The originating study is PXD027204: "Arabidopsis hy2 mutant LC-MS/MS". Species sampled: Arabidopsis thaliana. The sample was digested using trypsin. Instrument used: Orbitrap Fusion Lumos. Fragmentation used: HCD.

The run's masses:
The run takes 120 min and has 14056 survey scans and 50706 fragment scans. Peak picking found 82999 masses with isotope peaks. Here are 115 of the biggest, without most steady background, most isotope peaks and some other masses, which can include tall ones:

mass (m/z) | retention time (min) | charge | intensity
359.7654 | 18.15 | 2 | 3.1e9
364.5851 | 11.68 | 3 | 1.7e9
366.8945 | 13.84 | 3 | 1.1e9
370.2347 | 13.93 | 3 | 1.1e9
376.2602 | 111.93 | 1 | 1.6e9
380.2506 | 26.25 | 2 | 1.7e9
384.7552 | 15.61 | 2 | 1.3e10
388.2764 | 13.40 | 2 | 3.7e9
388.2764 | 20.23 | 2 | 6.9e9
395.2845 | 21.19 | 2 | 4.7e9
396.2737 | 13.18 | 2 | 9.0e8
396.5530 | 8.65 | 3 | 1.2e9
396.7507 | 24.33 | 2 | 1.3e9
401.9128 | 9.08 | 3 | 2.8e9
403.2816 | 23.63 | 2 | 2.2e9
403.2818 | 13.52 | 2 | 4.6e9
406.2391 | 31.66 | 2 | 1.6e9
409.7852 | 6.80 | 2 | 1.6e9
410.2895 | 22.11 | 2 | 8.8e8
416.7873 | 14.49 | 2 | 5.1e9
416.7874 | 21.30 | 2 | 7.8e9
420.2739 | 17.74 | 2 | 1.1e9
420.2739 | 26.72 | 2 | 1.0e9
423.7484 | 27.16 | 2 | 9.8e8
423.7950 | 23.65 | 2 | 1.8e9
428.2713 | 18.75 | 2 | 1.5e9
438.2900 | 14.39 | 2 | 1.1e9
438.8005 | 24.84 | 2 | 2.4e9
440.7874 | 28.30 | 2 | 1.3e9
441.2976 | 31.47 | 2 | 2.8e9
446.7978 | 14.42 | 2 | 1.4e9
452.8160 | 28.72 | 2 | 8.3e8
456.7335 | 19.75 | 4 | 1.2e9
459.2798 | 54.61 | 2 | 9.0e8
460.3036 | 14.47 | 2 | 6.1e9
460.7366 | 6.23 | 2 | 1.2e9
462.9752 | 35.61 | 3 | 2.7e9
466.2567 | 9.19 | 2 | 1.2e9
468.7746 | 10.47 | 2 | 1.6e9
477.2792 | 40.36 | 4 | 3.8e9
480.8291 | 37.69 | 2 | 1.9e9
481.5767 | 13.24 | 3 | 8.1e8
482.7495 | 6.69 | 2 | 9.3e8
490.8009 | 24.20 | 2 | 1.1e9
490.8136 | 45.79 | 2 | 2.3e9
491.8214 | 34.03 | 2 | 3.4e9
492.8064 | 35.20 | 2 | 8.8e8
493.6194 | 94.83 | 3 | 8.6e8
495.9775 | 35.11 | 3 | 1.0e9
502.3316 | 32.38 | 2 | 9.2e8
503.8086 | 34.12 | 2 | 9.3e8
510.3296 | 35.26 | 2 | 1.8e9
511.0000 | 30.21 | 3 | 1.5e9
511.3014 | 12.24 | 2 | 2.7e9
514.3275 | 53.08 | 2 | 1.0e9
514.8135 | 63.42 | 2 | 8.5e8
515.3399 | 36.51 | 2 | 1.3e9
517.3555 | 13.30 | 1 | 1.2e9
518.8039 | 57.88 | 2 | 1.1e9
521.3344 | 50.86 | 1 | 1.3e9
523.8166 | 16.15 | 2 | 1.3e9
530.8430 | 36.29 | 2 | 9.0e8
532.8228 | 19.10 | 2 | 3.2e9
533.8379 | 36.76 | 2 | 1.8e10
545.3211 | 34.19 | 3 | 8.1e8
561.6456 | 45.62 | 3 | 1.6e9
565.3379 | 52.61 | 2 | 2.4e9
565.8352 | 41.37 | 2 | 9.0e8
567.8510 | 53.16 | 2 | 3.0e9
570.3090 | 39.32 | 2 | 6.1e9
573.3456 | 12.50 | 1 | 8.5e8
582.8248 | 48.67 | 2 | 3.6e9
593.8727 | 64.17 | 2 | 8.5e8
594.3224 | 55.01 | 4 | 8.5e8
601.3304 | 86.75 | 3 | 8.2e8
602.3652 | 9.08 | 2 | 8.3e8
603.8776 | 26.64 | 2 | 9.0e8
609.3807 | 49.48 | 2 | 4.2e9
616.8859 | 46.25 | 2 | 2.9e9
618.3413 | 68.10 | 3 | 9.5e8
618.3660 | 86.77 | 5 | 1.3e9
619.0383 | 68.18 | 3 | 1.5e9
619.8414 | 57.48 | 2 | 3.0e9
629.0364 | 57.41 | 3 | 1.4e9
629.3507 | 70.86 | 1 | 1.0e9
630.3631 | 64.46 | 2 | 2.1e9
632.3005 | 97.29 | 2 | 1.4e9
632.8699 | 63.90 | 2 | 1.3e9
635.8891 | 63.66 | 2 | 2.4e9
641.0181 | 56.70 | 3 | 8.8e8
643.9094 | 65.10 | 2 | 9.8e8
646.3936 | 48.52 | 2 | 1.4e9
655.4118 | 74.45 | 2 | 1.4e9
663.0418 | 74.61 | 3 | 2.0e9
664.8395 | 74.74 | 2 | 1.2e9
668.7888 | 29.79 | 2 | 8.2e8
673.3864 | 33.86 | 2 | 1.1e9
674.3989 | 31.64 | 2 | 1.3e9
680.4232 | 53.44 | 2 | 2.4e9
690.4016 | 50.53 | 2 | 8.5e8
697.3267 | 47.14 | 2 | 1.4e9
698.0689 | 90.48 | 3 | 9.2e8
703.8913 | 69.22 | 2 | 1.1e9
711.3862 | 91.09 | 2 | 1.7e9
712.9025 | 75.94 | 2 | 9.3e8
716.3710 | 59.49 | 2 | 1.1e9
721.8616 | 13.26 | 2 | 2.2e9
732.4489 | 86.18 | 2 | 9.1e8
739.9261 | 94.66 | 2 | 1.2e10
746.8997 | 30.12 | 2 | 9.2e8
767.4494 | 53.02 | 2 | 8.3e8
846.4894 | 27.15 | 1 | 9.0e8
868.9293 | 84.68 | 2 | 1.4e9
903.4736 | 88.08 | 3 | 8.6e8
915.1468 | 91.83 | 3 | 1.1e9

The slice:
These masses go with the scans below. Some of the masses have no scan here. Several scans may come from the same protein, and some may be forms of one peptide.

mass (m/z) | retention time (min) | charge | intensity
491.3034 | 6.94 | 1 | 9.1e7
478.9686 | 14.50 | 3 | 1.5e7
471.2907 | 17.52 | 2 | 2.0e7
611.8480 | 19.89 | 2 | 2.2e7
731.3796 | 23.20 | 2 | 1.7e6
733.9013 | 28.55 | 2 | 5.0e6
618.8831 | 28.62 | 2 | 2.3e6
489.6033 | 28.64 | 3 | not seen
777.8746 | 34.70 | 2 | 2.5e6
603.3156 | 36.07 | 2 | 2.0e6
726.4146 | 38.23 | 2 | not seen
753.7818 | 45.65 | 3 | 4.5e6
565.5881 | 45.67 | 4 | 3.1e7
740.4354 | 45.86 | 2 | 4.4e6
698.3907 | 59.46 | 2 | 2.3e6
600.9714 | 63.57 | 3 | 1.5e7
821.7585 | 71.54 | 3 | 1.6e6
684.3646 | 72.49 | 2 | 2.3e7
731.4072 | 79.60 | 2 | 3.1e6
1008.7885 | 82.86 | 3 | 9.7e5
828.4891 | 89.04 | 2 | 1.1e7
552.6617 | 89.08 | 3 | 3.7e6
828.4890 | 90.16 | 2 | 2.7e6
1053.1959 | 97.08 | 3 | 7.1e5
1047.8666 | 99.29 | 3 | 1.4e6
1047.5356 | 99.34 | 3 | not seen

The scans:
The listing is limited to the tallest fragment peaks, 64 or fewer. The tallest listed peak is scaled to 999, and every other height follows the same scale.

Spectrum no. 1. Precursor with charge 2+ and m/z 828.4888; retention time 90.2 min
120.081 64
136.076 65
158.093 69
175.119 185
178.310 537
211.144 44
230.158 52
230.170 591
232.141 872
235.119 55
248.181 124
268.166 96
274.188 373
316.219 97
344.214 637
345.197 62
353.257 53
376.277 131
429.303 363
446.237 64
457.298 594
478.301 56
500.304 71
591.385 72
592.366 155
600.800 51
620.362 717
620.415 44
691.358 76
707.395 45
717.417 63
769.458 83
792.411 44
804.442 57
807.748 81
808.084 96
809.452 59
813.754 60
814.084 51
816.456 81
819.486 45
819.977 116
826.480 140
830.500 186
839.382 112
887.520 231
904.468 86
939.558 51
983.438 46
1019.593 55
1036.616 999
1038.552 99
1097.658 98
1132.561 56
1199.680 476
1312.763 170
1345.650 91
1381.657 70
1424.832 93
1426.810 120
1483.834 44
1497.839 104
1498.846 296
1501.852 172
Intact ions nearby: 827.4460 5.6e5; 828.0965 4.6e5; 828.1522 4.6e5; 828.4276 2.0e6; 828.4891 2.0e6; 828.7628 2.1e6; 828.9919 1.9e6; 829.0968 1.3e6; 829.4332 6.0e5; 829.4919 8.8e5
Identified fragments:
* 175.119 = y1 +R
* 232.141 = y2 +G
* 446.237 = y4 +VN[+0.9840]
* 769.458 = y7 +PLI
* 826.480 = y8 +G
* 939.558 = y9 +I
* 1036.616 = y10 +P
* 1199.680 = y11 +Y
* 1312.763 = y12 +I
* 344.214 = b1 +[+229.1629]-N
* 457.298 = b2 +I
* 620.362 = b3 +Y
* 717.417 = b4 +P
* 830.500 = b5 +I
* 887.520 = b6 +G
* 1097.658 = b8 +PL
* 1424.832 = b11 +IVN[+0.9840]
* 158.093 = y1-NH3
* 809.452 = y8-NH3
* 1019.593 = y10-NH3
* 316.219 = a1
* 429.303 = a2
* 592.366 = a3
* 819.486 = precursor-H2O^2+
* 819.977 = precursor-NH3^2+
* 211.144 = internal PI
* 268.166 = internal PIG
* 478.301 = internal PIGPL
* 591.385 = internal PIGPLI
* 136.076 = Imm-Y
* 230.170 = tag ion
Sequence: [+229.1629]-NIYPIGPLIVN[+0.9840]GR, probability 0.99
From: UDP-glycosyltransferase 88A1 (UGT88A1, Q9LK73)

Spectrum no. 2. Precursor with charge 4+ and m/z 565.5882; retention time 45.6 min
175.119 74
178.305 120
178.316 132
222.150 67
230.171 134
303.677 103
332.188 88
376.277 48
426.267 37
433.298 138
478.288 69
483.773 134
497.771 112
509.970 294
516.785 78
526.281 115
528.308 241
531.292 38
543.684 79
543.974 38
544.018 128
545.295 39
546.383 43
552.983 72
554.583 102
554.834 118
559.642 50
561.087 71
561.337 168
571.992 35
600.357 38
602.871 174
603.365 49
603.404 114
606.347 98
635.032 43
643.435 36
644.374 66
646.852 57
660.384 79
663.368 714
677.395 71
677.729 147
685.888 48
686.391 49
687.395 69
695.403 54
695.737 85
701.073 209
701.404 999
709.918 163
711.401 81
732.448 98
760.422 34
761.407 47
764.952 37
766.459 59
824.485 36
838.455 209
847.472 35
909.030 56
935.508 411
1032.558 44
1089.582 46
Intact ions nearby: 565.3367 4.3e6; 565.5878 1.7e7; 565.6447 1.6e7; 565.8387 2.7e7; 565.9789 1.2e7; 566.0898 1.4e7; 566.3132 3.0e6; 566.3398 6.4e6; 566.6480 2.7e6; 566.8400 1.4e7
Identified fragments:
* 376.277 = y1 +K[+229.1629]
* 433.298 = y2 +G
* 546.383 = y3 +L
* 603.404 = y4 +G
* 732.448 = y5 +E
* 847.472 = y6 +D
* 602.871 = y7^2+ +K[+229.1629]
* 660.384 = y8^2+ +D
* 709.918 = y9^2+ +V
* 766.459 = y10^2+ +I
* 909.030 = y13^2+ +PST
* 222.150 = b2^2+ +[+229.1629]-GR
* 528.308 = b8^2+
* 509.970 = b10^3+ +K[+229.1629]D
* 552.983 = b11^3+ +E
* 571.992 = b12^3+ +G
* 701.404 = y9-NH3^2+
* 426.267 = b2-NH3
* 711.401 = b5-NH3
* 824.485 = b6-NH3
* 561.087 = precursor-H2O^4+
* 561.337 = precursor-NH3^4+
* 230.171 = tag ion
Sequence: [+229.1629]-GRPSTIVDK[+229.1629]DEGLGK[+229.1629], probability 0.99
From: Acetyl-CoA acetyltransferase 2 (ACCT2, Q8S4Y1)
Likely also present: [+229.1629]-TFQGPPHGIQVER, charge 3, m/z 565.64; its peaks: y1 175.119, b2 478.288, y4 531.292, b3 606.347, y5 644.374, b4 663.368, b5 760.422, y7 838.455, y8 935.508, y9 1032.558, y10 1089.582

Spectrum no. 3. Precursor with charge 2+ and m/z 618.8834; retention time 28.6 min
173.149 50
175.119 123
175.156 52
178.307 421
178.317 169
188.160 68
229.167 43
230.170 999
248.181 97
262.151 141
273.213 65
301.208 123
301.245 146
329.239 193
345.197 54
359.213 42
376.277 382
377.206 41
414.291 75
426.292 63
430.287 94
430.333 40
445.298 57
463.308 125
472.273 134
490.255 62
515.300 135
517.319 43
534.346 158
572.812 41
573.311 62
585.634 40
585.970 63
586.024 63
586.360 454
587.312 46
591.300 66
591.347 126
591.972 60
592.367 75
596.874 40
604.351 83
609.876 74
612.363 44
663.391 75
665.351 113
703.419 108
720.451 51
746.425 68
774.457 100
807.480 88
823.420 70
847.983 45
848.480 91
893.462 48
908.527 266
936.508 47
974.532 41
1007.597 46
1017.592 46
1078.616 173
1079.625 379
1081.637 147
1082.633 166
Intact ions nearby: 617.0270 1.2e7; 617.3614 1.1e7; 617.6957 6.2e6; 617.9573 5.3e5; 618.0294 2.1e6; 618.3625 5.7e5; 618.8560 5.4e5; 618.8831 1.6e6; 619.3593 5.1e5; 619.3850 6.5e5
Identified fragments:
* 376.277 = y1 +K[+229.1629]
* 463.308 = y2 +S
* 534.346 = y3 +A
* 720.451 = y5 +SV
* 807.480 = y6 +S
* 908.527 = y7 +T
* 329.239 = b1 +[+229.1629]-V
* 430.287 = b2 +T
* 517.319 = b3 +S
* 604.351 = b4 +S
* 703.419 = b5 +V
* 774.457 = b6 +A
* 445.298 = y2-H2O
* 301.245 = a1
* 609.876 = precursor-H2O^2+
* 230.170 = tag ion
Sequence: [+229.1629]-VTSSVASK[+229.1629], probability 0.99
From: non-specific serine/threonine protein kinase (RAF10, F4K645)

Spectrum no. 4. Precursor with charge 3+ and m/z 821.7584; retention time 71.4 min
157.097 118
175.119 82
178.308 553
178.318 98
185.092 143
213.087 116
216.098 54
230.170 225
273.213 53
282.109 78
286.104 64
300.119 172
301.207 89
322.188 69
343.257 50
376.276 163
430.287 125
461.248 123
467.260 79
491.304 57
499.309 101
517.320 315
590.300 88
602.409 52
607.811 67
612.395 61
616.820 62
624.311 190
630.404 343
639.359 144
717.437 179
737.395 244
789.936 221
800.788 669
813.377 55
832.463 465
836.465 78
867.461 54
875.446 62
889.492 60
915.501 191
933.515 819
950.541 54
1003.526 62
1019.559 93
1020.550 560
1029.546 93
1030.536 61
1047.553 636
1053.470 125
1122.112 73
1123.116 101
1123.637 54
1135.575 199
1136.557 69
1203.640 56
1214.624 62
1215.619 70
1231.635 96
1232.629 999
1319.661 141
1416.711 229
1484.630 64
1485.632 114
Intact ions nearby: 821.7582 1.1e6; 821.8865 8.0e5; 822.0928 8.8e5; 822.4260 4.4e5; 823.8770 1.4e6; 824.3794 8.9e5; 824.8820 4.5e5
Identified fragments:
* 175.119 = y1 +R
* 461.248 = y4 +NTA
* 624.311 = y5 +Y
* 737.395 = y6 +L
* 836.465 = y7 +V
* 467.260 = y8^2+ +P
* 1020.550 = y9 +S
* 1135.575 = y10 +D
* 1232.629 = y11 +P
* 616.820 = y11^2+
* 1319.661 = y12 +S
* 1416.711 = y13 +P
* 430.287 = b2 +[+229.1629]-SI
* 517.320 = b3 +S
* 630.404 = b4 +I
* 717.437 = b5 +S
* 832.463 = b6 +D
* 933.515 = b7 +T
* 1047.553 = b8 +N
* 1231.635 = b10 +PS
* 1003.526 = y9-NH3
* 607.811 = y11-H2O^2+
* 499.309 = b3-H2O
* 612.395 = b4-H2O
* 915.501 = b7-H2O
* 1029.546 = b8-H2O
* 1030.536 = b8-NH3
* 1214.624 = b10-NH3
* 602.409 = a4
* 1019.559 = a8
* 1203.640 = a10
* 157.097 = internal PS-CO
* 185.092 = internal PS
* 213.087 = internal PD
* 216.098 = internal TN
* 282.109 = internal SPD-H2O
* 300.119 = internal SPD
* 230.170 = tag ion
* 1215.619 = b10-NH3 M+1
Sequence: [+229.1629]-SISISDTNPSPDSPVLYNTAR, probability 0.99
From: Probable receptor-like protein kinase At5g24010 (At5g24010, Q9FLW0)

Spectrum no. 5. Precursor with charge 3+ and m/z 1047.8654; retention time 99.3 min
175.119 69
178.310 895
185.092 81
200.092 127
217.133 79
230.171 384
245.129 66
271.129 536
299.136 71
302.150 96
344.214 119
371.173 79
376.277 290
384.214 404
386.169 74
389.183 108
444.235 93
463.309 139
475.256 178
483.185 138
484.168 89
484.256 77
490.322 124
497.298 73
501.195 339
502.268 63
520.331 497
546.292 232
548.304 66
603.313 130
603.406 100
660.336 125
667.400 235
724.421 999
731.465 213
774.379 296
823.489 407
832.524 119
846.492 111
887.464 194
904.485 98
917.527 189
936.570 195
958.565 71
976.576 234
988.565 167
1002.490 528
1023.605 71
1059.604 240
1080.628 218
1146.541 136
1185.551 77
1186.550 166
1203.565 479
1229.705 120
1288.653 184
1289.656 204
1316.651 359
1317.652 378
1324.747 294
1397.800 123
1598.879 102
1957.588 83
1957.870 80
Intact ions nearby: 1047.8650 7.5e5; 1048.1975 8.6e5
Identified fragments:
* 376.277 = y1 +K[+229.1629]
* 463.309 = y2 +S
* 520.331 = y3 +G
* 667.400 = y4 +F
* 724.421 = y5 +G
* 823.489 = y6 +V
* 936.570 = y7 +L
* 1023.605 = y8 +S
* 1080.628 = y9 +G
* 1324.747 = y11 +PF
* 344.214 = b1 +[+229.1629]-N
* 475.256 = b2 +M
* 546.292 = b3 +A
* 603.313 = b4 +G
* 660.336 = b5 +G
* 774.379 = b6 +N
* 887.464 = b7 +L
* 1002.490 = b8 +N[+0.9840]
* 1146.541 = b10 +GS
* 1203.565 = b11 +G
* 1316.651 = b12 +L
* 1185.551 = b11-H2O
* 1288.653 = a12
* 185.092 = internal PS
* 217.133 = internal PF-CO
* 245.129 = internal PF
* 299.136 = internal PSN
* 302.150 = internal PFG
* 386.169 = internal PSNS
* 389.183 = internal PFGS
* 501.195 = internal PSNSD
* 502.268 = internal PFGSL
* 230.171 = tag ion
* 1186.550 = b11-H2O M+1
* 1289.656 = a12 M+1
* 1317.652 = b12 M+1
Sequence: [+229.1629]-NMAGGNLN[+0.9840]GSGLPSNSDPFGSLVGFGSK[+229.1629] with an M+1 precursor, probability 0.90
From: Tetratricopeptide repeat (TPR)-like superfamily protein (At3g16760, A0A654F7W2)

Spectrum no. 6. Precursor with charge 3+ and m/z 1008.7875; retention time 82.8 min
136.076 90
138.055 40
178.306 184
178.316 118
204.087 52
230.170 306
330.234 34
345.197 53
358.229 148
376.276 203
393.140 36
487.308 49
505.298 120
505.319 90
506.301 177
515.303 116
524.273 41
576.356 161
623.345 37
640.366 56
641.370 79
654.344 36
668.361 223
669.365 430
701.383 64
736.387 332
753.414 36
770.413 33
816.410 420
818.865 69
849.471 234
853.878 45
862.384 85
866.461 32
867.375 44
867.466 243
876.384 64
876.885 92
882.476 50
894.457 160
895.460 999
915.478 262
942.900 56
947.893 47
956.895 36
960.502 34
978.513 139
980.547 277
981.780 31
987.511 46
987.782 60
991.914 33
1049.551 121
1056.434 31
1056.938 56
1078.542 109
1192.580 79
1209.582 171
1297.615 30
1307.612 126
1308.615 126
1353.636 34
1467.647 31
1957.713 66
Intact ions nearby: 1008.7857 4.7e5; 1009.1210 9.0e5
Identified fragments:
* 376.276 = y1 +K[+229.1629]
* 505.319 = y2 +E
* 576.356 = y3 +A
* 736.387 = y4 +C[+57.0215]
* 849.471 = y5 +L
* 978.513 = y6 +E
* 1049.551 = y7 +A
* 1209.582 = y8 +C[+57.0215]
* 1353.636 = y10 +GS
* 345.197 = b1 +[+229.1629]-D
* 515.303 = b3 +GL
* 701.383 = b4 +W
* 816.410 = b5 +D
* 915.478 = b6 +V
* 1078.542 = b7 +Y
* 1192.580 = b8 +N
* 1307.612 = b9 +D
* 1467.647 = b10 +C[+57.0215]
* 960.502 = y6-H2O
* 487.308 = a3
* 393.140 = internal YND
* 136.076 = Imm-Y
* 230.170 = tag ion
* 1308.615 = b9 M+1
Sequence: [+229.1629]-DGLWDVYNDC[+57.0215]GM[+15.9949]GSC[+57.0215]AELC[+57.0215]AEK[+229.1629], probability 0.90
From: Acetyl-CoA acetyltransferase 2 (ACCT2, Q8S4Y1)

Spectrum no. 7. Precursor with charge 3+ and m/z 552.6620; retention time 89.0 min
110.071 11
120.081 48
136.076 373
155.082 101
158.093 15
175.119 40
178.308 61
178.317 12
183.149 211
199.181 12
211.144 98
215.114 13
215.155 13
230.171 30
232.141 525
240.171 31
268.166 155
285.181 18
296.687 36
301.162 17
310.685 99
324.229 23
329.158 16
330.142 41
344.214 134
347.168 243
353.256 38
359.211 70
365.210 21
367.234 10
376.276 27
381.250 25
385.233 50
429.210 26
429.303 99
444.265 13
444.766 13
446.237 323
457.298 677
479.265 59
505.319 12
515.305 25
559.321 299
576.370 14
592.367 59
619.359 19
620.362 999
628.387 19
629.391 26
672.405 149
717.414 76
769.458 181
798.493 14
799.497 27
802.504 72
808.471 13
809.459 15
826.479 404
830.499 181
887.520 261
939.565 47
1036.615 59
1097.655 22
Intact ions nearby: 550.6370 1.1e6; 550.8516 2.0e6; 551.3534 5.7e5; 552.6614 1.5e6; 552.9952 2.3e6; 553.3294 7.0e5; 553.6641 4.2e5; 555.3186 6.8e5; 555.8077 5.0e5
The same neutral mass as scan 1, at another charge. Recurring here: scan 1's b8, y1, y2, y4, y7, y8, y9 and y10.
Identified fragments:
* 175.119 = y1 +R
* 232.141 = y2 +G
* 347.168 = y3 +N[+0.9840]
* 446.237 = y4 +V
* 559.321 = y5 +I
* 672.405 = y6 +L
* 769.458 = y7 +P
* 385.233 = y7^2+
* 826.479 = y8 +G
* 939.565 = y9 +I
* 1036.615 = y10 +P
* 344.214 = b1 +[+229.1629]-N
* 457.298 = b2 +I
* 620.362 = b3 +Y
* 717.414 = b4 +P
* 830.499 = b5 +I
* 887.520 = b6 +G
* 1097.655 = b8 +PL
* 158.093 = y1-NH3
* 215.114 = y2-NH3
* 329.158 = y3-H2O
* 330.142 = y3-NH3
* 429.210 = y4-NH3
* 809.459 = y8-NH3
* 429.303 = a2
* 592.367 = a3
* 802.504 = a5
* 155.082 = internal GP
* 183.149 = internal PI-CO
* 211.144 = internal PI
* 268.166 = internal PIG
* 324.229 = internal PLI
* 381.250 = internal IGPL
* 136.076 = Imm-Y
* 230.171 = tag ion
Sequence: [+229.1629]-NIYPIGPLIVN[+0.9840]GR, probability 0.99
From: UDP-glycosyltransferase 88A1 (UGT88A1, Q9LK73)

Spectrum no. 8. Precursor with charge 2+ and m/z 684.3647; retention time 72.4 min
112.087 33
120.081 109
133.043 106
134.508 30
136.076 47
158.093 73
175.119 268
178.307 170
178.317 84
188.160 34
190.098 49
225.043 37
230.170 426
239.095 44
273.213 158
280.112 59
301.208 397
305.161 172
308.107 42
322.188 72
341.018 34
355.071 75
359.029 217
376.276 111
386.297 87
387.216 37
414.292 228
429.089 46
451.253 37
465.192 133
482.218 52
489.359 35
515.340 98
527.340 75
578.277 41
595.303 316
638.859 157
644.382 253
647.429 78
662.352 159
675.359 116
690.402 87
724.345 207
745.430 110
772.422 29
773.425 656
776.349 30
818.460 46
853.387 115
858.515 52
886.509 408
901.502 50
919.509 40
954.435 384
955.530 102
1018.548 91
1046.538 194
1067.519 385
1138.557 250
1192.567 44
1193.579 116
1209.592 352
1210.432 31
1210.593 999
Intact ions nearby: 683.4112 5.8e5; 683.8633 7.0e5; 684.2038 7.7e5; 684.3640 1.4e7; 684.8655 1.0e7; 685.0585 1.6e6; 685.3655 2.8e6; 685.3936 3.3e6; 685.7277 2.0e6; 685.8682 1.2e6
Identified fragments:
* 175.119 = y1 +R
* 322.188 = y2 +F
* 482.218 = y3 +C[+57.0215]
* 595.303 = y4 +L
* 724.345 = y5 +E
* 853.387 = y6 +E
* 954.435 = y7 +T
* 1067.519 = y8 +I
* 301.208 = b1 +[+229.1629]-A
* 414.292 = b2 +I
* 515.340 = b3 +T
* 644.382 = b4 +E
* 773.425 = b5 +E
* 886.509 = b6 +L
* 1046.538 = b7 +C[+57.0215]
* 158.093 = y1-NH3
* 305.161 = y2-NH3
* 465.192 = y3-NH3
* 578.277 = y4-NH3
* 273.213 = a1
* 386.297 = a2
* 745.430 = a5
* 858.515 = a6
* 1018.548 = a7
* 675.359 = precursor-H2O^2+
* 280.112 = internal C[+57.0215]F-CO
* 308.107 = internal C[+57.0215]F
* 112.087 = Imm-R-NH3
* 120.081 = Imm-F
* 133.043 = Imm-C(cam)
* 230.170 = tag ion
Sequence: [+229.1629]-AITEELC[+57.0215]FR, probability 0.99
From: UDP-glycosyltransferase 88A1 (UGT88A1, Q9LK73)
Likely also present: [+229.1629]-SPIYQTVTATDGTIK[+229.1629], charge 3, m/z 685.06; its peaks: y1 376.276, y2 489.359, b3 527.340, y4 647.429, b4 690.402, b5 818.460, b6 919.509

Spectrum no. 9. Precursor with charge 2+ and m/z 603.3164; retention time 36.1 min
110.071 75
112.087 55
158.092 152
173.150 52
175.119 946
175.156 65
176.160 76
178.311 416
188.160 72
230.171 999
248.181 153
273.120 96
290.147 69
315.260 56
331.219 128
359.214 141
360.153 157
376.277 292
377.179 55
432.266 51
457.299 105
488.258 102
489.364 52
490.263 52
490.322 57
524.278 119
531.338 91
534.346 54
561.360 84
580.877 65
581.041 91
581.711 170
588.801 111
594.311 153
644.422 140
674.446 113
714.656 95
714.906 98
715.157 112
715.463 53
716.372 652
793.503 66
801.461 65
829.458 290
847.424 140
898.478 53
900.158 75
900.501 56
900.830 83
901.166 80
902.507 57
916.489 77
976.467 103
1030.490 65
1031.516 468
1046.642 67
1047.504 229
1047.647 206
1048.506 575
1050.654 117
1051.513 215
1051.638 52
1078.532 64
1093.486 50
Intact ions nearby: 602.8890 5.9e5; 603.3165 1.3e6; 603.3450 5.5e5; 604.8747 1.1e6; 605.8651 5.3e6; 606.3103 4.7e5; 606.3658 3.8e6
Identified fragments:
* 175.119 = y1 +R
* 290.147 = y2 +D
* 377.179 = y3 +S
* 490.263 = y4 +I
* 847.424 = y7 +EDL
* 359.214 = b1 +[+229.1629]-E
* 488.258 = b2 +E
* 716.372 = b4 +DL
* 829.458 = b5 +I
* 916.489 = b6 +S
* 1031.516 = b7 +D
* 158.092 = y1-NH3
* 273.120 = y2-NH3
* 360.153 = y3-NH3
* 898.478 = b6-H2O
* 331.219 = a1
* 801.461 = a5
* 594.311 = precursor-H2O^2+
* 112.087 = Imm-R-NH3
* 230.171 = tag ion
Sequence: [+229.1629]-EEDLISDR, probability 0.98
From: Callose synthase 3 (CALS3, Q9LXT9) (or a close relative)
Likely also present: [+229.1629]-TTVLANK[+229.1629], charge 2, m/z 602.89; its peaks: y1 376.277, b2 432.266, y2 490.322, b3 531.338, y3 561.360, b4 644.422, y4 674.446, b5 715.463

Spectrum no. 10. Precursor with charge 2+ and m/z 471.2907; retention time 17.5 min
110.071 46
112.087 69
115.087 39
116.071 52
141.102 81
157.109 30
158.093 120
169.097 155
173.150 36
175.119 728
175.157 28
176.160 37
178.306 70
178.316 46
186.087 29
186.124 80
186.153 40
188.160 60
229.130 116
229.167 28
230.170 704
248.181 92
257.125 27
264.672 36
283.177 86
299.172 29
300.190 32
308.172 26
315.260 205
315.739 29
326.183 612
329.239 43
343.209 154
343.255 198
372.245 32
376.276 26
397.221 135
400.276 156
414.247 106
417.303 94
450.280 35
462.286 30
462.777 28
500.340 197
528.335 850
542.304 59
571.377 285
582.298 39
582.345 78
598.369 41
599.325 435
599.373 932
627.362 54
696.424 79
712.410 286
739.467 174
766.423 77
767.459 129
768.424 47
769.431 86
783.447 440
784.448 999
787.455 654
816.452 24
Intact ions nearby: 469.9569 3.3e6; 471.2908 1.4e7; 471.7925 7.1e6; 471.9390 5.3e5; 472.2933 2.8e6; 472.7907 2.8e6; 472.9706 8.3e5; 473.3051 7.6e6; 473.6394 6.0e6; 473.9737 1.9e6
Identified fragments:
* 175.119 = y1 +R
* 343.209 = y3 +PA
* 414.247 = y4 +A
* 542.304 = y5 +Q
* 599.325 = y6 +G
* 343.255 = b1 +[+229.1629]-L
* 400.276 = b2 +G
* 528.335 = b3 +Q
* 599.373 = b4 +A
* 696.424 = b5 +P
* 767.459 = b6 +A
* 157.109 = y1-H2O
* 158.093 = y1-NH3
* 229.130 = y2-NH3
* 326.183 = y3-NH3
* 397.221 = y4-NH3
* 582.298 = y6-NH3
* 582.345 = b4-NH3
* 315.260 = a1
* 500.340 = a3
* 571.377 = a4
* 739.467 = a6
* 462.286 = precursor-H2O^2+
* 462.777 = precursor-NH3^2+
* 141.102 = internal AP-CO
* 169.097 = internal AP
* 186.087 = internal GQ
* 257.125 = internal GQA
* 112.087 = Imm-R-NH3
* 230.170 = tag ion
Sequence: [+229.1629]-LGQAPAR, probability 0.99
From: Acetyl-CoA acetyltransferase 2 (ACCT2, Q8S4Y1) (or a close relative)

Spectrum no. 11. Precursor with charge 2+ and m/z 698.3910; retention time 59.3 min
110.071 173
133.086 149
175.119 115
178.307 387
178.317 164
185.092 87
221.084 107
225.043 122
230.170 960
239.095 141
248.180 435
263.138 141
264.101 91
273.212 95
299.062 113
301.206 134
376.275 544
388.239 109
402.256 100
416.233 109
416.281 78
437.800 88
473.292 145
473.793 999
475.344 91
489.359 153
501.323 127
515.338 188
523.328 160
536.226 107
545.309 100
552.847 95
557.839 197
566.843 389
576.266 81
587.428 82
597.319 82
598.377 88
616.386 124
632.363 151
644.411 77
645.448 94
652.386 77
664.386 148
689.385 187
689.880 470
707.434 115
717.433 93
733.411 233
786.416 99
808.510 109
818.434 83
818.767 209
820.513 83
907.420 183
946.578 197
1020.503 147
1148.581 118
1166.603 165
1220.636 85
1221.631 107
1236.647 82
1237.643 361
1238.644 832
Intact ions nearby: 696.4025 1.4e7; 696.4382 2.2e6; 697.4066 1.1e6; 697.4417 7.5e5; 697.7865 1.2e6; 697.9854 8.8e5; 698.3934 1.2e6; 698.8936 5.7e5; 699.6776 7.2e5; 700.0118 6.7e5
Identified fragments:
* 376.275 = y1 +K[+229.1629]
* 489.359 = y2 +I
* 707.434 = y4 +SM
* 820.513 = y5 +L
* 416.233 = b2 +[+229.1629]-GE
* 576.266 = b3 +C[+57.0215]
* 907.420 = b6 +LSM
* 1020.503 = b7 +I
* 388.239 = a2
* 689.385 = precursor-H2O^2+
* 689.880 = precursor-NH3^2+
* 230.170 = tag ion
Sequence: [+229.1629]-GEC[+57.0215]LSMIK[+229.1629], probability 0.99
From: MATH domain-containing protein (AN1_LOCUS13132, A0A654F845)

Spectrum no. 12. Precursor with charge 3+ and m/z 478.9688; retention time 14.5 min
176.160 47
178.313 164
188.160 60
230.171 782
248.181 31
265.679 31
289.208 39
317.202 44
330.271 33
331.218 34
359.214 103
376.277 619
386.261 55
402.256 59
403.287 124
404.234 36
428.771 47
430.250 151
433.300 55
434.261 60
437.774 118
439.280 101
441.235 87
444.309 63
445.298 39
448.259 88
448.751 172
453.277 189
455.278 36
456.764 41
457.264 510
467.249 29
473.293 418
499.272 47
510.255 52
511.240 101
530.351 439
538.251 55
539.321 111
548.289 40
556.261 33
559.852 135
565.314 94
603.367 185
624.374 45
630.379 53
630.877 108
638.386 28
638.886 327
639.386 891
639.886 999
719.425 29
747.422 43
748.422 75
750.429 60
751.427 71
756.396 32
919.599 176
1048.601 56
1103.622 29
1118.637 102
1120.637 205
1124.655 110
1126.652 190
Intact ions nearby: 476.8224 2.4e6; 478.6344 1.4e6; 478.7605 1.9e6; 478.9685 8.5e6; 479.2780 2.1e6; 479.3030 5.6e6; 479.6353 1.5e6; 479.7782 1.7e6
Identified fragments:
* 376.277 = y1 +K[+229.1629]
* 433.300 = y2 +G
* 530.351 = y3 +P
* 265.679 = y3^2+
* 444.309 = y4^2+ +K[+229.1629]
* 559.852 = y7^2+ +SGS
* 317.202 = b1 +[+229.1629]-S
* 404.234 = b2 +S
* 548.289 = b4 +GS
* 453.277 = b5^2+ +K[+229.1629]
* 289.208 = a1
* 473.293 = precursor-NH3^3+
* 230.171 = tag ion
Sequence: [+229.1629]-SSGSK[+229.1629]PGK[+229.1629], probability 0.99
From: Tetratricopeptide repeat (TPR)-like superfamily protein (At3g16760, A0A654F7W2)

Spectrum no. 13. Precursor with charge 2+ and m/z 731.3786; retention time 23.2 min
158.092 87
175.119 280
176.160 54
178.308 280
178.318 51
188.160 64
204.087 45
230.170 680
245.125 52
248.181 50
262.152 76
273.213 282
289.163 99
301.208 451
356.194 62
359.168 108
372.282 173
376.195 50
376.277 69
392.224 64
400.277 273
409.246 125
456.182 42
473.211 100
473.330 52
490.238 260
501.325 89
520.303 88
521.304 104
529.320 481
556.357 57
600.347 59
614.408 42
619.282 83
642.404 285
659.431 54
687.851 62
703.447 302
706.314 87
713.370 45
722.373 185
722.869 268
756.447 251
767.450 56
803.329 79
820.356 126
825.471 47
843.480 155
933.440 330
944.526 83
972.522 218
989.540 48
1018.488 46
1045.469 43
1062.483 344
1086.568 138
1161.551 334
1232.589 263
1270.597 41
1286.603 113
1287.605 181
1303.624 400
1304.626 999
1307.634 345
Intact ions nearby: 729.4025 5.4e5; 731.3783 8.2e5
Identified fragments:
* 175.119 = y1 +R
* 262.152 = y2 +S
* 376.195 = y3 +N
* 490.238 = y4 +N
* 619.282 = y5 +E
* 706.314 = y6 +S
* 820.356 = y7 +N
* 933.440 = y8 +L
* 1062.483 = y9 +E
* 1161.551 = y10 +V
* 301.208 = b1 +[+229.1629]-A
* 400.277 = b2 +V
* 529.320 = b3 +E
* 642.404 = b4 +L
* 756.447 = b5 +N
* 843.480 = b6 +S
* 972.522 = b7 +E
* 1086.568 = b8 +N
* 158.092 = y1-NH3
* 245.125 = y2-NH3
* 359.168 = y3-NH3
* 473.211 = y4-NH3
* 803.329 = y7-NH3
* 825.471 = b6-H2O
* 273.213 = a1
* 372.282 = a2
* 501.325 = a3
* 614.408 = a4
* 944.526 = a7
* 722.373 = precursor-H2O^2+
* 722.869 = precursor-NH3^2+
* 230.170 = tag ion
Sequence: [+229.1629]-AVELNSENNSR, probability 0.99
From: Callose synthase 3 (CALS3, Q9LXT9)

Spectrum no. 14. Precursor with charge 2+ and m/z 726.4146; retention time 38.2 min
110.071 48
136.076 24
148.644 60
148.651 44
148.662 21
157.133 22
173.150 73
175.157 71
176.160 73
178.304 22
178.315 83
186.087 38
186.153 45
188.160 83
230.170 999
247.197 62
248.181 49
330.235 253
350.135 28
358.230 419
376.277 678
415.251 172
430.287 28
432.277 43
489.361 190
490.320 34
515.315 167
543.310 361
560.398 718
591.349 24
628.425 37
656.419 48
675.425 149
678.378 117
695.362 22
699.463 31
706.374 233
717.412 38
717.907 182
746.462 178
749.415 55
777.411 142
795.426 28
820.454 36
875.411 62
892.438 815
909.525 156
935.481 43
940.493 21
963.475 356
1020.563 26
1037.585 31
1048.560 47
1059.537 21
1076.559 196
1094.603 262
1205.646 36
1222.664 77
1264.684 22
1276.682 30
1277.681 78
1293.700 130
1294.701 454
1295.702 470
Identified fragments:
* 376.277 = y1 +K[+229.1629]
* 489.361 = y2 +I
* 560.398 = y3 +A
* 675.425 = y4 +D
* 746.462 = y5 +A
* 909.525 = y6 +Y
* 1037.585 = y7 +Q
* 1094.603 = y8 +G
* 358.230 = b1 +[+229.1629]-Q
* 415.251 = b2 +G
* 543.310 = b3 +Q
* 706.374 = b4 +Y
* 777.411 = b5 +A
* 892.438 = b6 +D
* 963.475 = b7 +A
* 1076.559 = b8 +I
* 1020.563 = y7-NH3
* 875.411 = b6-NH3
* 1059.537 = b8-NH3
* 330.235 = a1
* 515.315 = a3
* 678.378 = a4
* 749.415 = a5
* 935.481 = a7
* 1048.560 = a8
* 717.412 = precursor-H2O^2+
* 717.907 = precursor-NH3^2+
* 186.087 = internal GQ
* 350.135 = internal YAD
* 136.076 = Imm-Y
* 230.170 = tag ion
Sequence: [+229.1629]-QGQYADAIK[+229.1629], probability 0.99
From: Tetratricopeptide repeat (TPR)-like superfamily protein (At3g16760, A0A654F7W2)

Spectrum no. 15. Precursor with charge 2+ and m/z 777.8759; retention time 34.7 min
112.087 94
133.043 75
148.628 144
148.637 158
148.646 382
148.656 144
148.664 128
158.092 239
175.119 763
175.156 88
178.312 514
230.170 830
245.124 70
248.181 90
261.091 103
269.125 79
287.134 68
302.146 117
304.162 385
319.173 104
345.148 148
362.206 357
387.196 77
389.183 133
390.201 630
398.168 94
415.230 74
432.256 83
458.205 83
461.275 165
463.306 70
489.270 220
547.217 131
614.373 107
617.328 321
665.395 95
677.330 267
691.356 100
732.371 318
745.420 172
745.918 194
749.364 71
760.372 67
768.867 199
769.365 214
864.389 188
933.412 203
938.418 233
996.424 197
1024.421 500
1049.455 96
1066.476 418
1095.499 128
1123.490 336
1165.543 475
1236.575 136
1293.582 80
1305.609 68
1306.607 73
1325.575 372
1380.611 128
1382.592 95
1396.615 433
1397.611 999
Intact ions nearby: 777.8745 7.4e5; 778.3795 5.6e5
Identified fragments:
* 175.119 = y1 +R
* 319.173 = y3 +GS
* 432.256 = y4 +L
* 691.356 = y6 +C[+57.0215]V
* 938.418 = y8 +C[+57.0215]S
* 1066.476 = y9 +Q
* 1165.543 = y10 +V
* 390.201 = b1 +[+229.1629]-C[+57.0215]
* 489.270 = b2 +V
* 617.328 = b3 +Q
* 864.389 = b5 +C[+57.0215]S
* 1024.421 = b6 +C[+57.0215]
* 1123.490 = b7 +V
* 1236.575 = b8 +L
* 158.092 = y1-NH3
* 245.124 = y2-NH3
* 302.146 = y3-NH3
* 415.230 = y4-NH3
* 760.372 = y7-H2O
* 1049.455 = y9-NH3
* 362.206 = a1
* 461.275 = a2
* 996.424 = a6
* 1095.499 = a7
* 768.867 = precursor-H2O^2+
* 769.365 = precursor-NH3^2+
* 112.087 = Imm-R-NH3
* 133.043 = Imm-C(cam)
* 230.170 = tag ion
Sequence: [+229.1629]-C[+57.0215]VQC[+57.0215]SC[+57.0215]VLGSR, probability 0.99
From: LysM domain-containing GPI-anchored protein 3 (LYM3, Q6NPN4)

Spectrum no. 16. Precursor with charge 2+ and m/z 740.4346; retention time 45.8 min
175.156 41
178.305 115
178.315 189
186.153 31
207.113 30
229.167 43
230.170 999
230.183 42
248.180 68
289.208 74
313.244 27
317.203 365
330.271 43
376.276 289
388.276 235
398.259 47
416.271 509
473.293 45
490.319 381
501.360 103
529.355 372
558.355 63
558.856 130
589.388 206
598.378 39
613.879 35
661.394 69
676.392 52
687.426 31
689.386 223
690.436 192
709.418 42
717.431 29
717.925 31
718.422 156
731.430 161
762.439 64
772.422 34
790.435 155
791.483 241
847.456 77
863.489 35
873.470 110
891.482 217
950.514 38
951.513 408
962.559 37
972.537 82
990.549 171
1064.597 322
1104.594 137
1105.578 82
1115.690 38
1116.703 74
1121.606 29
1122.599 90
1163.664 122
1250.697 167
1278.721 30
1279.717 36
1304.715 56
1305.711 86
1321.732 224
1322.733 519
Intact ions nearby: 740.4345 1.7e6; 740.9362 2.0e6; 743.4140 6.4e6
Identified fragments:
* 376.276 = y1 +K[+229.1629]
* 490.319 = y2 +N
* 589.388 = y3 +V
* 690.436 = y4 +T
* 791.483 = y5 +T
* 951.513 = y6 +C[+57.0215]
* 1064.597 = y7 +I
* 1163.664 = y8 +V
* 317.203 = b1 +[+229.1629]-S
* 416.271 = b2 +V
* 529.355 = b3 +I
* 689.386 = b4 +C[+57.0215]
* 790.435 = b5 +T
* 891.482 = b6 +T
* 990.549 = b7 +V
* 1104.594 = b8 +N
* 473.293 = y2-NH3
* 398.259 = b2-H2O
* 772.422 = b5-H2O
* 873.470 = b6-H2O
* 972.537 = b7-H2O
* 289.208 = a1
* 388.276 = a2
* 501.360 = a3
* 661.394 = a4
* 762.439 = a5
* 863.489 = a6
* 962.559 = a7
* 731.430 = precursor-H2O^2+
* 230.170 = tag ion
Sequence: [+229.1629]-SVIC[+57.0215]TTVNK[+229.1629], probability 0.99
From: Acetyl-CoA acetyltransferase 2 (ACCT2, Q8S4Y1)

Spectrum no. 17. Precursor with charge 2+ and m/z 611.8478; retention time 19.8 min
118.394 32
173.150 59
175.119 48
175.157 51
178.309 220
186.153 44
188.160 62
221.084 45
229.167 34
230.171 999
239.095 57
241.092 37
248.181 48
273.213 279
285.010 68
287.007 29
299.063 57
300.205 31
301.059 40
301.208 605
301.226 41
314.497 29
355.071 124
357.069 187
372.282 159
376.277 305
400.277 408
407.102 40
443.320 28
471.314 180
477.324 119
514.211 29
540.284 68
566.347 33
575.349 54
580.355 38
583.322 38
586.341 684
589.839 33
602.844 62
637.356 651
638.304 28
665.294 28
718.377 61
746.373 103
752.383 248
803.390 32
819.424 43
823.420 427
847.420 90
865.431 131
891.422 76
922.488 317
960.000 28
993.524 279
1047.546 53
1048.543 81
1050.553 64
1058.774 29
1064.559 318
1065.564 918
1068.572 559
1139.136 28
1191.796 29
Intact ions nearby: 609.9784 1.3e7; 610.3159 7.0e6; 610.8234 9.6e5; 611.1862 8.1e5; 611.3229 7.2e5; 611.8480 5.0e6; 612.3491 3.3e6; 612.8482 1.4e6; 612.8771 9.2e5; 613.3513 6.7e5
Identified fragments:
* 376.277 = y1 +K[+229.1629]
* 477.324 = y2 +T
* 637.356 = y3 +C[+57.0215]
* 752.383 = y4 +D
* 823.420 = y5 +A
* 922.488 = y6 +V
* 301.208 = b1 +[+229.1629]-A
* 400.277 = b2 +V
* 471.314 = b3 +A
* 586.341 = b4 +D
* 746.373 = b5 +C[+57.0215]
* 847.420 = b6 +T
* 273.213 = a1
* 372.282 = a2
* 443.320 = a3
* 718.377 = a5
* 819.424 = a6
* 602.844 = precursor-H2O^2+
* 230.171 = tag ion
Sequence: [+229.1629]-AVADC[+57.0215]TK[+229.1629], probability 0.99
From: Tetratricopeptide repeat (TPR)-like superfamily protein (At3g16760, A0A654F7W2)

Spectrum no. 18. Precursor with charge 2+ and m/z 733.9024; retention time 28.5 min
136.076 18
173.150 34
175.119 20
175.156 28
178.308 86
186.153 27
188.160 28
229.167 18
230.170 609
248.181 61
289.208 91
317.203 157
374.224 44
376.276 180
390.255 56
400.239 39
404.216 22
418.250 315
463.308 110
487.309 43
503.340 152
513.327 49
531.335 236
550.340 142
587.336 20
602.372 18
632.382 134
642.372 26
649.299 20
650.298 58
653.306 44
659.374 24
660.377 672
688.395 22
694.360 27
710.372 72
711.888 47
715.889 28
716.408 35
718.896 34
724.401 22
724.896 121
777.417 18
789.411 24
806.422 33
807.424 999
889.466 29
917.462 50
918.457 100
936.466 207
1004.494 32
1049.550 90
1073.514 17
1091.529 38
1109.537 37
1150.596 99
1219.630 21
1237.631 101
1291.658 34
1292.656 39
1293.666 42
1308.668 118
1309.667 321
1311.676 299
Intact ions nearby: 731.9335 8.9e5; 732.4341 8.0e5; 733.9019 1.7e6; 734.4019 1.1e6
Identified fragments:
* 376.276 = y1 +K[+229.1629]
* 463.308 = y2 +S
* 550.340 = y3 +S
* 710.372 = y4 +C[+57.0215]
* 807.424 = y5 +P
* 404.216 = y5^2+
* 936.466 = y6 +E
* 1049.550 = y7 +I
* 1150.596 = y8 +T
* 317.203 = b1 +[+229.1629]-S
* 418.250 = b2 +T
* 531.335 = b3 +I
* 660.377 = b4 +E
* 917.462 = b6 +PC[+57.0215]
* 1004.494 = b7 +S
* 1091.529 = b8 +S
* 789.411 = y5-H2O
* 918.457 = y6-H2O
* 400.239 = b2-H2O
* 513.327 = b3-H2O
* 642.372 = b4-H2O
* 1073.514 = b8-H2O
* 289.208 = a1
* 390.255 = a2
* 503.340 = a3
* 632.382 = a4
* 889.466 = a6
* 724.896 = precursor-H2O^2+
* 230.170 = tag ion
Sequence: [+229.1629]-STIEPC[+57.0215]SSK[+229.1629], probability 0.99
From: LysM domain-containing GPI-anchored protein 3 (LYM3, Q6NPN4)

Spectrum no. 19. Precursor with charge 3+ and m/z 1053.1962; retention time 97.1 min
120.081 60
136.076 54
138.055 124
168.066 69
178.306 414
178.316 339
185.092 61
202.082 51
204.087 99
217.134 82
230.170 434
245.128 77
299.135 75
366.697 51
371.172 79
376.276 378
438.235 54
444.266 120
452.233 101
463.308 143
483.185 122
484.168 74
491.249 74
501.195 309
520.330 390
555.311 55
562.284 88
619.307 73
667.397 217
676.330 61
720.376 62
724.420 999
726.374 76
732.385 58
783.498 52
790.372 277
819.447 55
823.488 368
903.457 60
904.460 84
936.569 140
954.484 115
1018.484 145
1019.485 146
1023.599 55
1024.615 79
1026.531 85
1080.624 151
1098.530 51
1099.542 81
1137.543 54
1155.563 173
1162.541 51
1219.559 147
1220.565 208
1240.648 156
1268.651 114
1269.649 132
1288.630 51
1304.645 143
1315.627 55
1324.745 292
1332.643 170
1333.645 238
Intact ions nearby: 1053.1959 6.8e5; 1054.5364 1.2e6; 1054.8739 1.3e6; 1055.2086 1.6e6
Identified fragments:
* 376.276 = y1 +K[+229.1629]
* 463.308 = y2 +S
* 520.330 = y3 +G
* 667.397 = y4 +F
* 724.420 = y5 +G
* 823.488 = y6 +V
* 936.569 = y7 +L
* 1023.599 = y8 +S
* 1080.624 = y9 +G
* 1324.745 = y11 +PF
* 1269.649 = y24^2+
* 491.249 = b2 +[+229.1629]-NM[+15.9949]
* 562.284 = b3 +A
* 619.307 = b4 +G
* 676.330 = b5 +G
* 790.372 = b6 +N
* 903.457 = b7 +L
* 1018.484 = b8 +N[+0.9840]
* 1162.541 = b10 +GS
* 1219.559 = b11 +G
* 1332.643 = b12 +L
* 904.460 = y16-NH3^2+
* 555.311 = b4-CH4SO
* 726.374 = b6-CH4SO
* 954.484 = b8-CH4SO
* 1155.563 = b11-CH4SO
* 1268.651 = b12-CH4SO
* 1315.627 = b12-NH3
* 1304.645 = a12
* 185.092 = internal PS
* 202.082 = internal SN
* 217.134 = internal PF-CO
* 245.128 = internal PF
* 299.135 = internal PSN
* 501.195 = internal PSNSD
* 120.081 = Imm-F
* 230.170 = tag ion
* 1019.485 = b8 M+1
* 1220.565 = b11 M+1
* 1333.645 = b12 M+1
Sequence: [+229.1629]-NM[+15.9949]AGGNLN[+0.9840]GSGLPSNSDPFGSLVGFGSK[+229.1629] with an M+1 precursor, probability 0.90
From: Tetratricopeptide repeat (TPR)-like superfamily protein (At3g16760, A0A654F7W2)

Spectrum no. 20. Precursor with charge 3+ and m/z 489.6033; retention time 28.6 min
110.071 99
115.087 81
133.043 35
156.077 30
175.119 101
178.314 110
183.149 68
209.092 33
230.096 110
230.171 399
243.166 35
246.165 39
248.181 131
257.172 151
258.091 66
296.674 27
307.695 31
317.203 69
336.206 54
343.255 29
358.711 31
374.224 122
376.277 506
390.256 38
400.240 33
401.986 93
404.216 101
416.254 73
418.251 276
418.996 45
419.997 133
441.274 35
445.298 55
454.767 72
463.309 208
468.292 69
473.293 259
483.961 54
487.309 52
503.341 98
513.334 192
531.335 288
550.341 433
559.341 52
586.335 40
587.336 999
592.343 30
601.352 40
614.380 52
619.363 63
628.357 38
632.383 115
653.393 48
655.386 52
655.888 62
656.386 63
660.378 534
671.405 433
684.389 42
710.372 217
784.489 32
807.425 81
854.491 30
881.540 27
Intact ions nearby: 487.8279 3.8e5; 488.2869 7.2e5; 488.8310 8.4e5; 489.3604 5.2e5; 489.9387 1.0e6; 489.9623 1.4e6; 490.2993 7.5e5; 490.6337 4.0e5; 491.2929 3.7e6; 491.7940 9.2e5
The same neutral mass as scan 18, in a different charge state and at about the same time. The peaks in common include that scan's b3, b4, y1, y2, y3, y4, y5 and y5^2+.
Identified fragments:
* 376.277 = y1 +K[+229.1629]
* 463.309 = y2 +S
* 550.341 = y3 +S
* 710.372 = y4 +C[+57.0215]
* 807.425 = y5 +P
* 404.216 = y5^2+
* 317.203 = b1 +[+229.1629]-S
* 418.251 = b2 +T
* 531.335 = b3 +I
* 660.378 = b4 +E
* 445.298 = y2-H2O
* 400.240 = b2-H2O
* 390.256 = a2
* 503.341 = a3
* 632.383 = a4
* 133.043 = Imm-C(cam)
* 230.171 = tag ion
Sequence: [+229.1629]-STIEPC[+57.0215]SSK[+229.1629], probability 0.99
From: LysM domain-containing GPI-anchored protein 3 (LYM3, Q6NPN4)
Likely also present: [+229.1629]-SGVNPIGTHK[+229.1629], charge 3, m/z 489.96; its peaks: b2 374.224, b3 473.293, y2 513.334, b4 587.336, y3 614.380, y4 671.405, b5 684.389, y5 784.489, b7 854.491, y6 881.540

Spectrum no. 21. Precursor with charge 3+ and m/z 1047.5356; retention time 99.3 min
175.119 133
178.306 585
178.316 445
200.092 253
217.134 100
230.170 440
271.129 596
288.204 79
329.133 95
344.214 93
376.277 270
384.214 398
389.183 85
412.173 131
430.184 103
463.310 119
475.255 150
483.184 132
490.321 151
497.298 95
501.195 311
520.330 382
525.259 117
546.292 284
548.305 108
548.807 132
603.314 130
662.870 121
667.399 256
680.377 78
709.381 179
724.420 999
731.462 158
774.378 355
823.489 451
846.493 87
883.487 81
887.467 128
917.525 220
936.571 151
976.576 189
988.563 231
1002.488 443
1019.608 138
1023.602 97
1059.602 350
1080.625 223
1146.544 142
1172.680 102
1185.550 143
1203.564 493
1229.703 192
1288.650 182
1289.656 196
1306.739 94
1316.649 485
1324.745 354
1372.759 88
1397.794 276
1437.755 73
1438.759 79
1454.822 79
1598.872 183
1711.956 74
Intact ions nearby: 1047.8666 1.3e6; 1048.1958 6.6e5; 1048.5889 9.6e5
Identified fragments:
* 376.277 = y1 +K[+229.1629]
* 463.310 = y2 +S
* 520.330 = y3 +G
* 667.399 = y4 +F
* 724.420 = y5 +G
* 823.489 = y6 +V
* 936.571 = y7 +L
* 1023.602 = y8 +S
* 1080.625 = y9 +G
* 1324.745 = y11 +PF
* 344.214 = b1 +[+229.1629]-N
* 475.255 = b2 +M
* 546.292 = b3 +A
* 603.314 = b4 +G
* 774.378 = b6 +GN
* 887.467 = b7 +L
* 1002.488 = b8 +N[+0.9840]
* 1146.544 = b10 +GS
* 1203.564 = b11 +G
* 1316.649 = b12 +L
* 1306.739 = y11-H2O
* 1185.550 = b11-H2O
* 1288.650 = a12
* 389.183 = internal PFGS
* 501.195 = internal PSNSD
* 230.170 = tag ion
* 1289.656 = a12 M+1
Sequence: [+229.1629]-NMAGGNLN[+0.9840]GSGLPSNSDPFGSLVGFGSK[+229.1629], probability 0.99
From: Tetratricopeptide repeat (TPR)-like superfamily protein (At3g16760, A0A654F7W2)

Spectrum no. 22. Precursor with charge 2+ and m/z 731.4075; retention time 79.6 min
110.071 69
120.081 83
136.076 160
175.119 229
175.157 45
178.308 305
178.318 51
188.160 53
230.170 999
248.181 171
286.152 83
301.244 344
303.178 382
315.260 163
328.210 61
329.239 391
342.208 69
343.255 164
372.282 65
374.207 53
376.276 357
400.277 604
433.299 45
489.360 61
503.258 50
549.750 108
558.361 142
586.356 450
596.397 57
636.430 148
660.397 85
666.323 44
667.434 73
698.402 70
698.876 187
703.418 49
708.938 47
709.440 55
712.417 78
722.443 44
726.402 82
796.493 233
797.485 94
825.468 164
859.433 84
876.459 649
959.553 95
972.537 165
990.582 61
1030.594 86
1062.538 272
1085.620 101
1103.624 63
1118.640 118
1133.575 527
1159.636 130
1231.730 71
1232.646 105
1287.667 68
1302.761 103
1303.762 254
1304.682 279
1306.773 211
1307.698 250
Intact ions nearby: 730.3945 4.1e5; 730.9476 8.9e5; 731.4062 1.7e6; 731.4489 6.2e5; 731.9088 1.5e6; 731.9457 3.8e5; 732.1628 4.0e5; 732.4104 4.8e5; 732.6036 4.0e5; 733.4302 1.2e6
Identified fragments:
* 175.119 = y1 +R
* 303.178 = y2 +Q
* 503.258 = y4 +AE
* 666.323 = y5 +Y
* 876.459 = y7 +PL
* 1062.538 = y8 +W
* 1133.575 = y9 +A
* 329.239 = b1 +[+229.1629]-V
* 400.277 = b2 +A
* 586.356 = b3 +W
* 796.493 = b5 +PL
* 959.553 = b6 +Y
* 1030.594 = b7 +A
* 1159.636 = b8 +E
* 286.152 = y2-NH3
* 859.433 = y7-NH3
* 301.244 = a1
* 372.282 = a2
* 558.361 = a3
* 374.207 = internal PLY
* 136.076 = Imm-Y
* 230.170 = tag ion
Sequence: [+229.1629]-VAWPLYAEQR, probability 0.99
From: UDP-glycosyltransferase 88A1 (UGT88A1, Q9LK73)

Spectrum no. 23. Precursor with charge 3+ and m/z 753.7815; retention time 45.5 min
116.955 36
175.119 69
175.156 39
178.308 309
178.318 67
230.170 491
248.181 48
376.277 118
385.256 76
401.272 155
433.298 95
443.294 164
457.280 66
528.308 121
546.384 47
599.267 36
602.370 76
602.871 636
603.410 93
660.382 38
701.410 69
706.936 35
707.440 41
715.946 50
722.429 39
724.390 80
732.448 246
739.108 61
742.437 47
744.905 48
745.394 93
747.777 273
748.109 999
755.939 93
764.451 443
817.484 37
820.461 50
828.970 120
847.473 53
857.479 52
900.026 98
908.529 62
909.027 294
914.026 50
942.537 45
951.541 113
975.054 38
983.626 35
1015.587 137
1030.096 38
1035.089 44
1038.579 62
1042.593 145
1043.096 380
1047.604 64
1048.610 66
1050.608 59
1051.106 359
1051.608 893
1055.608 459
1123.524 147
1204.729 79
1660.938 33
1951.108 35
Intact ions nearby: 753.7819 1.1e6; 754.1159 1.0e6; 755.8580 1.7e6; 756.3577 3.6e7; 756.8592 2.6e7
Same neutral mass as scan 2, in a different charge state and at about the same time. Shared peaks include scan 2's y2, y3, y4, y5, y6, y7^2+, y8^2+ and y13^2+.
Identified fragments:
* 376.277 = y1 +K[+229.1629]
* 433.298 = y2 +G
* 546.384 = y3 +L
* 603.410 = y4 +G
* 732.448 = y5 +E
* 847.473 = y6 +D
* 1204.729 = y7 +K[+229.1629]
* 602.871 = y7^2+
* 660.382 = y8^2+ +D
* 909.027 = y13^2+
* 443.294 = b2 +[+229.1629]-GR
* 1055.608 = b8
* 528.308 = b8^2+
* 706.936 = b9^2+ +K[+229.1629]
* 764.451 = b10^2+ +D
* 828.970 = b11^2+ +E
* 857.479 = b12^2+ +G
* 914.026 = b13^2+ +L
* 942.537 = b14^2+ +G
* 701.410 = y9-NH3^2+
* 900.026 = y13-H2O^2+
* 1038.579 = b8-NH3
* 755.939 = b10-NH3^2+
* 820.461 = b11-NH3^2+
* 747.777 = precursor-H2O^3+
* 748.109 = precursor-NH3^3+
* 230.170 = tag ion
* 707.440 = b9^2+ M+1
Sequence: [+229.1629]-GRPSTIVDK[+229.1629]DEGLGK[+229.1629], probability 0.99
From: Acetyl-CoA acetyltransferase 2 (ACCT2, Q8S4Y1)

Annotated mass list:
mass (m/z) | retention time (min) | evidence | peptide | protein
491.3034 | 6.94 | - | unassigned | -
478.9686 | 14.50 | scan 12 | [+229.1629]-SSGSK[+229.1629]PGK[+229.1629] | Tetratricopeptide repeat (TPR)-like superfamily protein (A0A654F7W2)
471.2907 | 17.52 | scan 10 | [+229.1629]-LGQAPAR | ACCT2 (or a close relative)
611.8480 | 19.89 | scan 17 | [+229.1629]-AVADC[+57.0215]TK[+229.1629] | Tetratricopeptide repeat (TPR)-like superfamily protein (A0A654F7W2)
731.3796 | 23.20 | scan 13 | [+229.1629]-AVELNSENNSR | CALS3
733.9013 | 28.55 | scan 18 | [+229.1629]-STIEPC[+57.0215]SSK[+229.1629] | LYM3
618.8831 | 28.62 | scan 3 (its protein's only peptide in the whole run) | [+229.1629]-VTSSVASK[+229.1629] | RAF10 (rests on one peptide)
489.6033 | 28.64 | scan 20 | [+229.1629]-STIEPC[+57.0215]SSK[+229.1629] | LYM3
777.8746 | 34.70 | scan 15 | [+229.1629]-C[+57.0215]VQC[+57.0215]SC[+57.0215]VLGSR | LYM3
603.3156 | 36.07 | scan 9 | [+229.1629]-EEDLISDR | CALS3 (or a close relative)
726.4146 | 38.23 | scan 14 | [+229.1629]-QGQYADAIK[+229.1629] | Tetratricopeptide repeat (TPR)-like superfamily protein (A0A654F7W2)
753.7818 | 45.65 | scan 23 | [+229.1629]-GRPSTIVDK[+229.1629]DEGLGK[+229.1629] | ACCT2
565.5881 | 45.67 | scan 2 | [+229.1629]-GRPSTIVDK[+229.1629]DEGLGK[+229.1629] | ACCT2
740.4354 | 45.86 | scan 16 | [+229.1629]-SVIC[+57.0215]TTVNK[+229.1629] | ACCT2
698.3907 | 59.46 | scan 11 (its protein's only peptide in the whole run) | [+229.1629]-GEC[+57.0215]LSMIK[+229.1629] | MATH domain-containing protein (A0A654F845) (rests on one peptide)
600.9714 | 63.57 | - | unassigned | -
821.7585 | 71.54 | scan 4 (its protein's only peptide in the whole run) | [+229.1629]-SISISDTNPSPDSPVLYNTAR | At5g24010 (rests on one peptide)
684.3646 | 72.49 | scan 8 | [+229.1629]-AITEELC[+57.0215]FR | UGT88A1
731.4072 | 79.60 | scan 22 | [+229.1629]-VAWPLYAEQR | UGT88A1
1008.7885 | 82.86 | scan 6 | [+229.1629]-DGLWDVYNDC[+57.0215]GM[+15.9949]GSC[+57.0215]AELC[+57.0215]AEK[+229.1629] | ACCT2
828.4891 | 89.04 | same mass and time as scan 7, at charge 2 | [+229.1629]-NIYPIGPLIVN[+0.9840]GR | UGT88A1
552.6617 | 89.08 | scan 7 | [+229.1629]-NIYPIGPLIVN[+0.9840]GR | UGT88A1
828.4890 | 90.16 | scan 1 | [+229.1629]-NIYPIGPLIVN[+0.9840]GR | UGT88A1
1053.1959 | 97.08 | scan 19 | [+229.1629]-NM[+15.9949]AGGNLN[+0.9840]GSGLPSNSDPFGSLVGFGSK[+229.1629] with an M+1 precursor | Tetratricopeptide repeat (TPR)-like superfamily protein (A0A654F7W2)
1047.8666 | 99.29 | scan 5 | [+229.1629]-NMAGGNLN[+0.9840]GSGLPSNSDPFGSLVGFGSK[+229.1629] with an M+1 precursor | Tetratricopeptide repeat (TPR)-like superfamily protein (A0A654F7W2)
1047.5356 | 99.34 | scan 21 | [+229.1629]-NMAGGNLN[+0.9840]GSGLPSNSDPFGSLVGFGSK[+229.1629] | Tetratricopeptide repeat (TPR)-like superfamily protein (A0A654F7W2)

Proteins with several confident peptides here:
- Scans 1, 7, 8 and 22: 3 peptides of UDP-glycosyltransferase 88A1 (UGT88A1, Q9LK73). These scans cover residues 227-248 and 376-385 of its 462 residues.
- Scans 2, 6, 10, 16 and 23: 4 peptides of Acetyl-CoA acetyltransferase 2 (ACCT2, Q8S4Y1). These scans cover residues 70-76, 87-95, 155-176 and 218-232 of its 403 residues. 1 of the peptides could also come from a close relative.
- Scans 5, 12, 14, 17, 19 and 21: 4 peptides of Tetratricopeptide repeat (TPR)-like superfamily protein (At3g16760, A0A654F7W2). These scans cover residues 196-231, 366-374 and 412-418 of its 475 residues.
- Scans 9 and 13: 2 peptides of Callose synthase 3 (CALS3, Q9LXT9). These scans cover residues 831-838 and 1200-1210 of its 1955 residues. 1 of the peptides could also come from a close relative.
- Scans 15, 18 and 20: 2 peptides of LysM domain-containing GPI-anchored protein 3 (LYM3, Q6NPN4). These scans cover residues 26-34 and 248-258 of its 423 residues.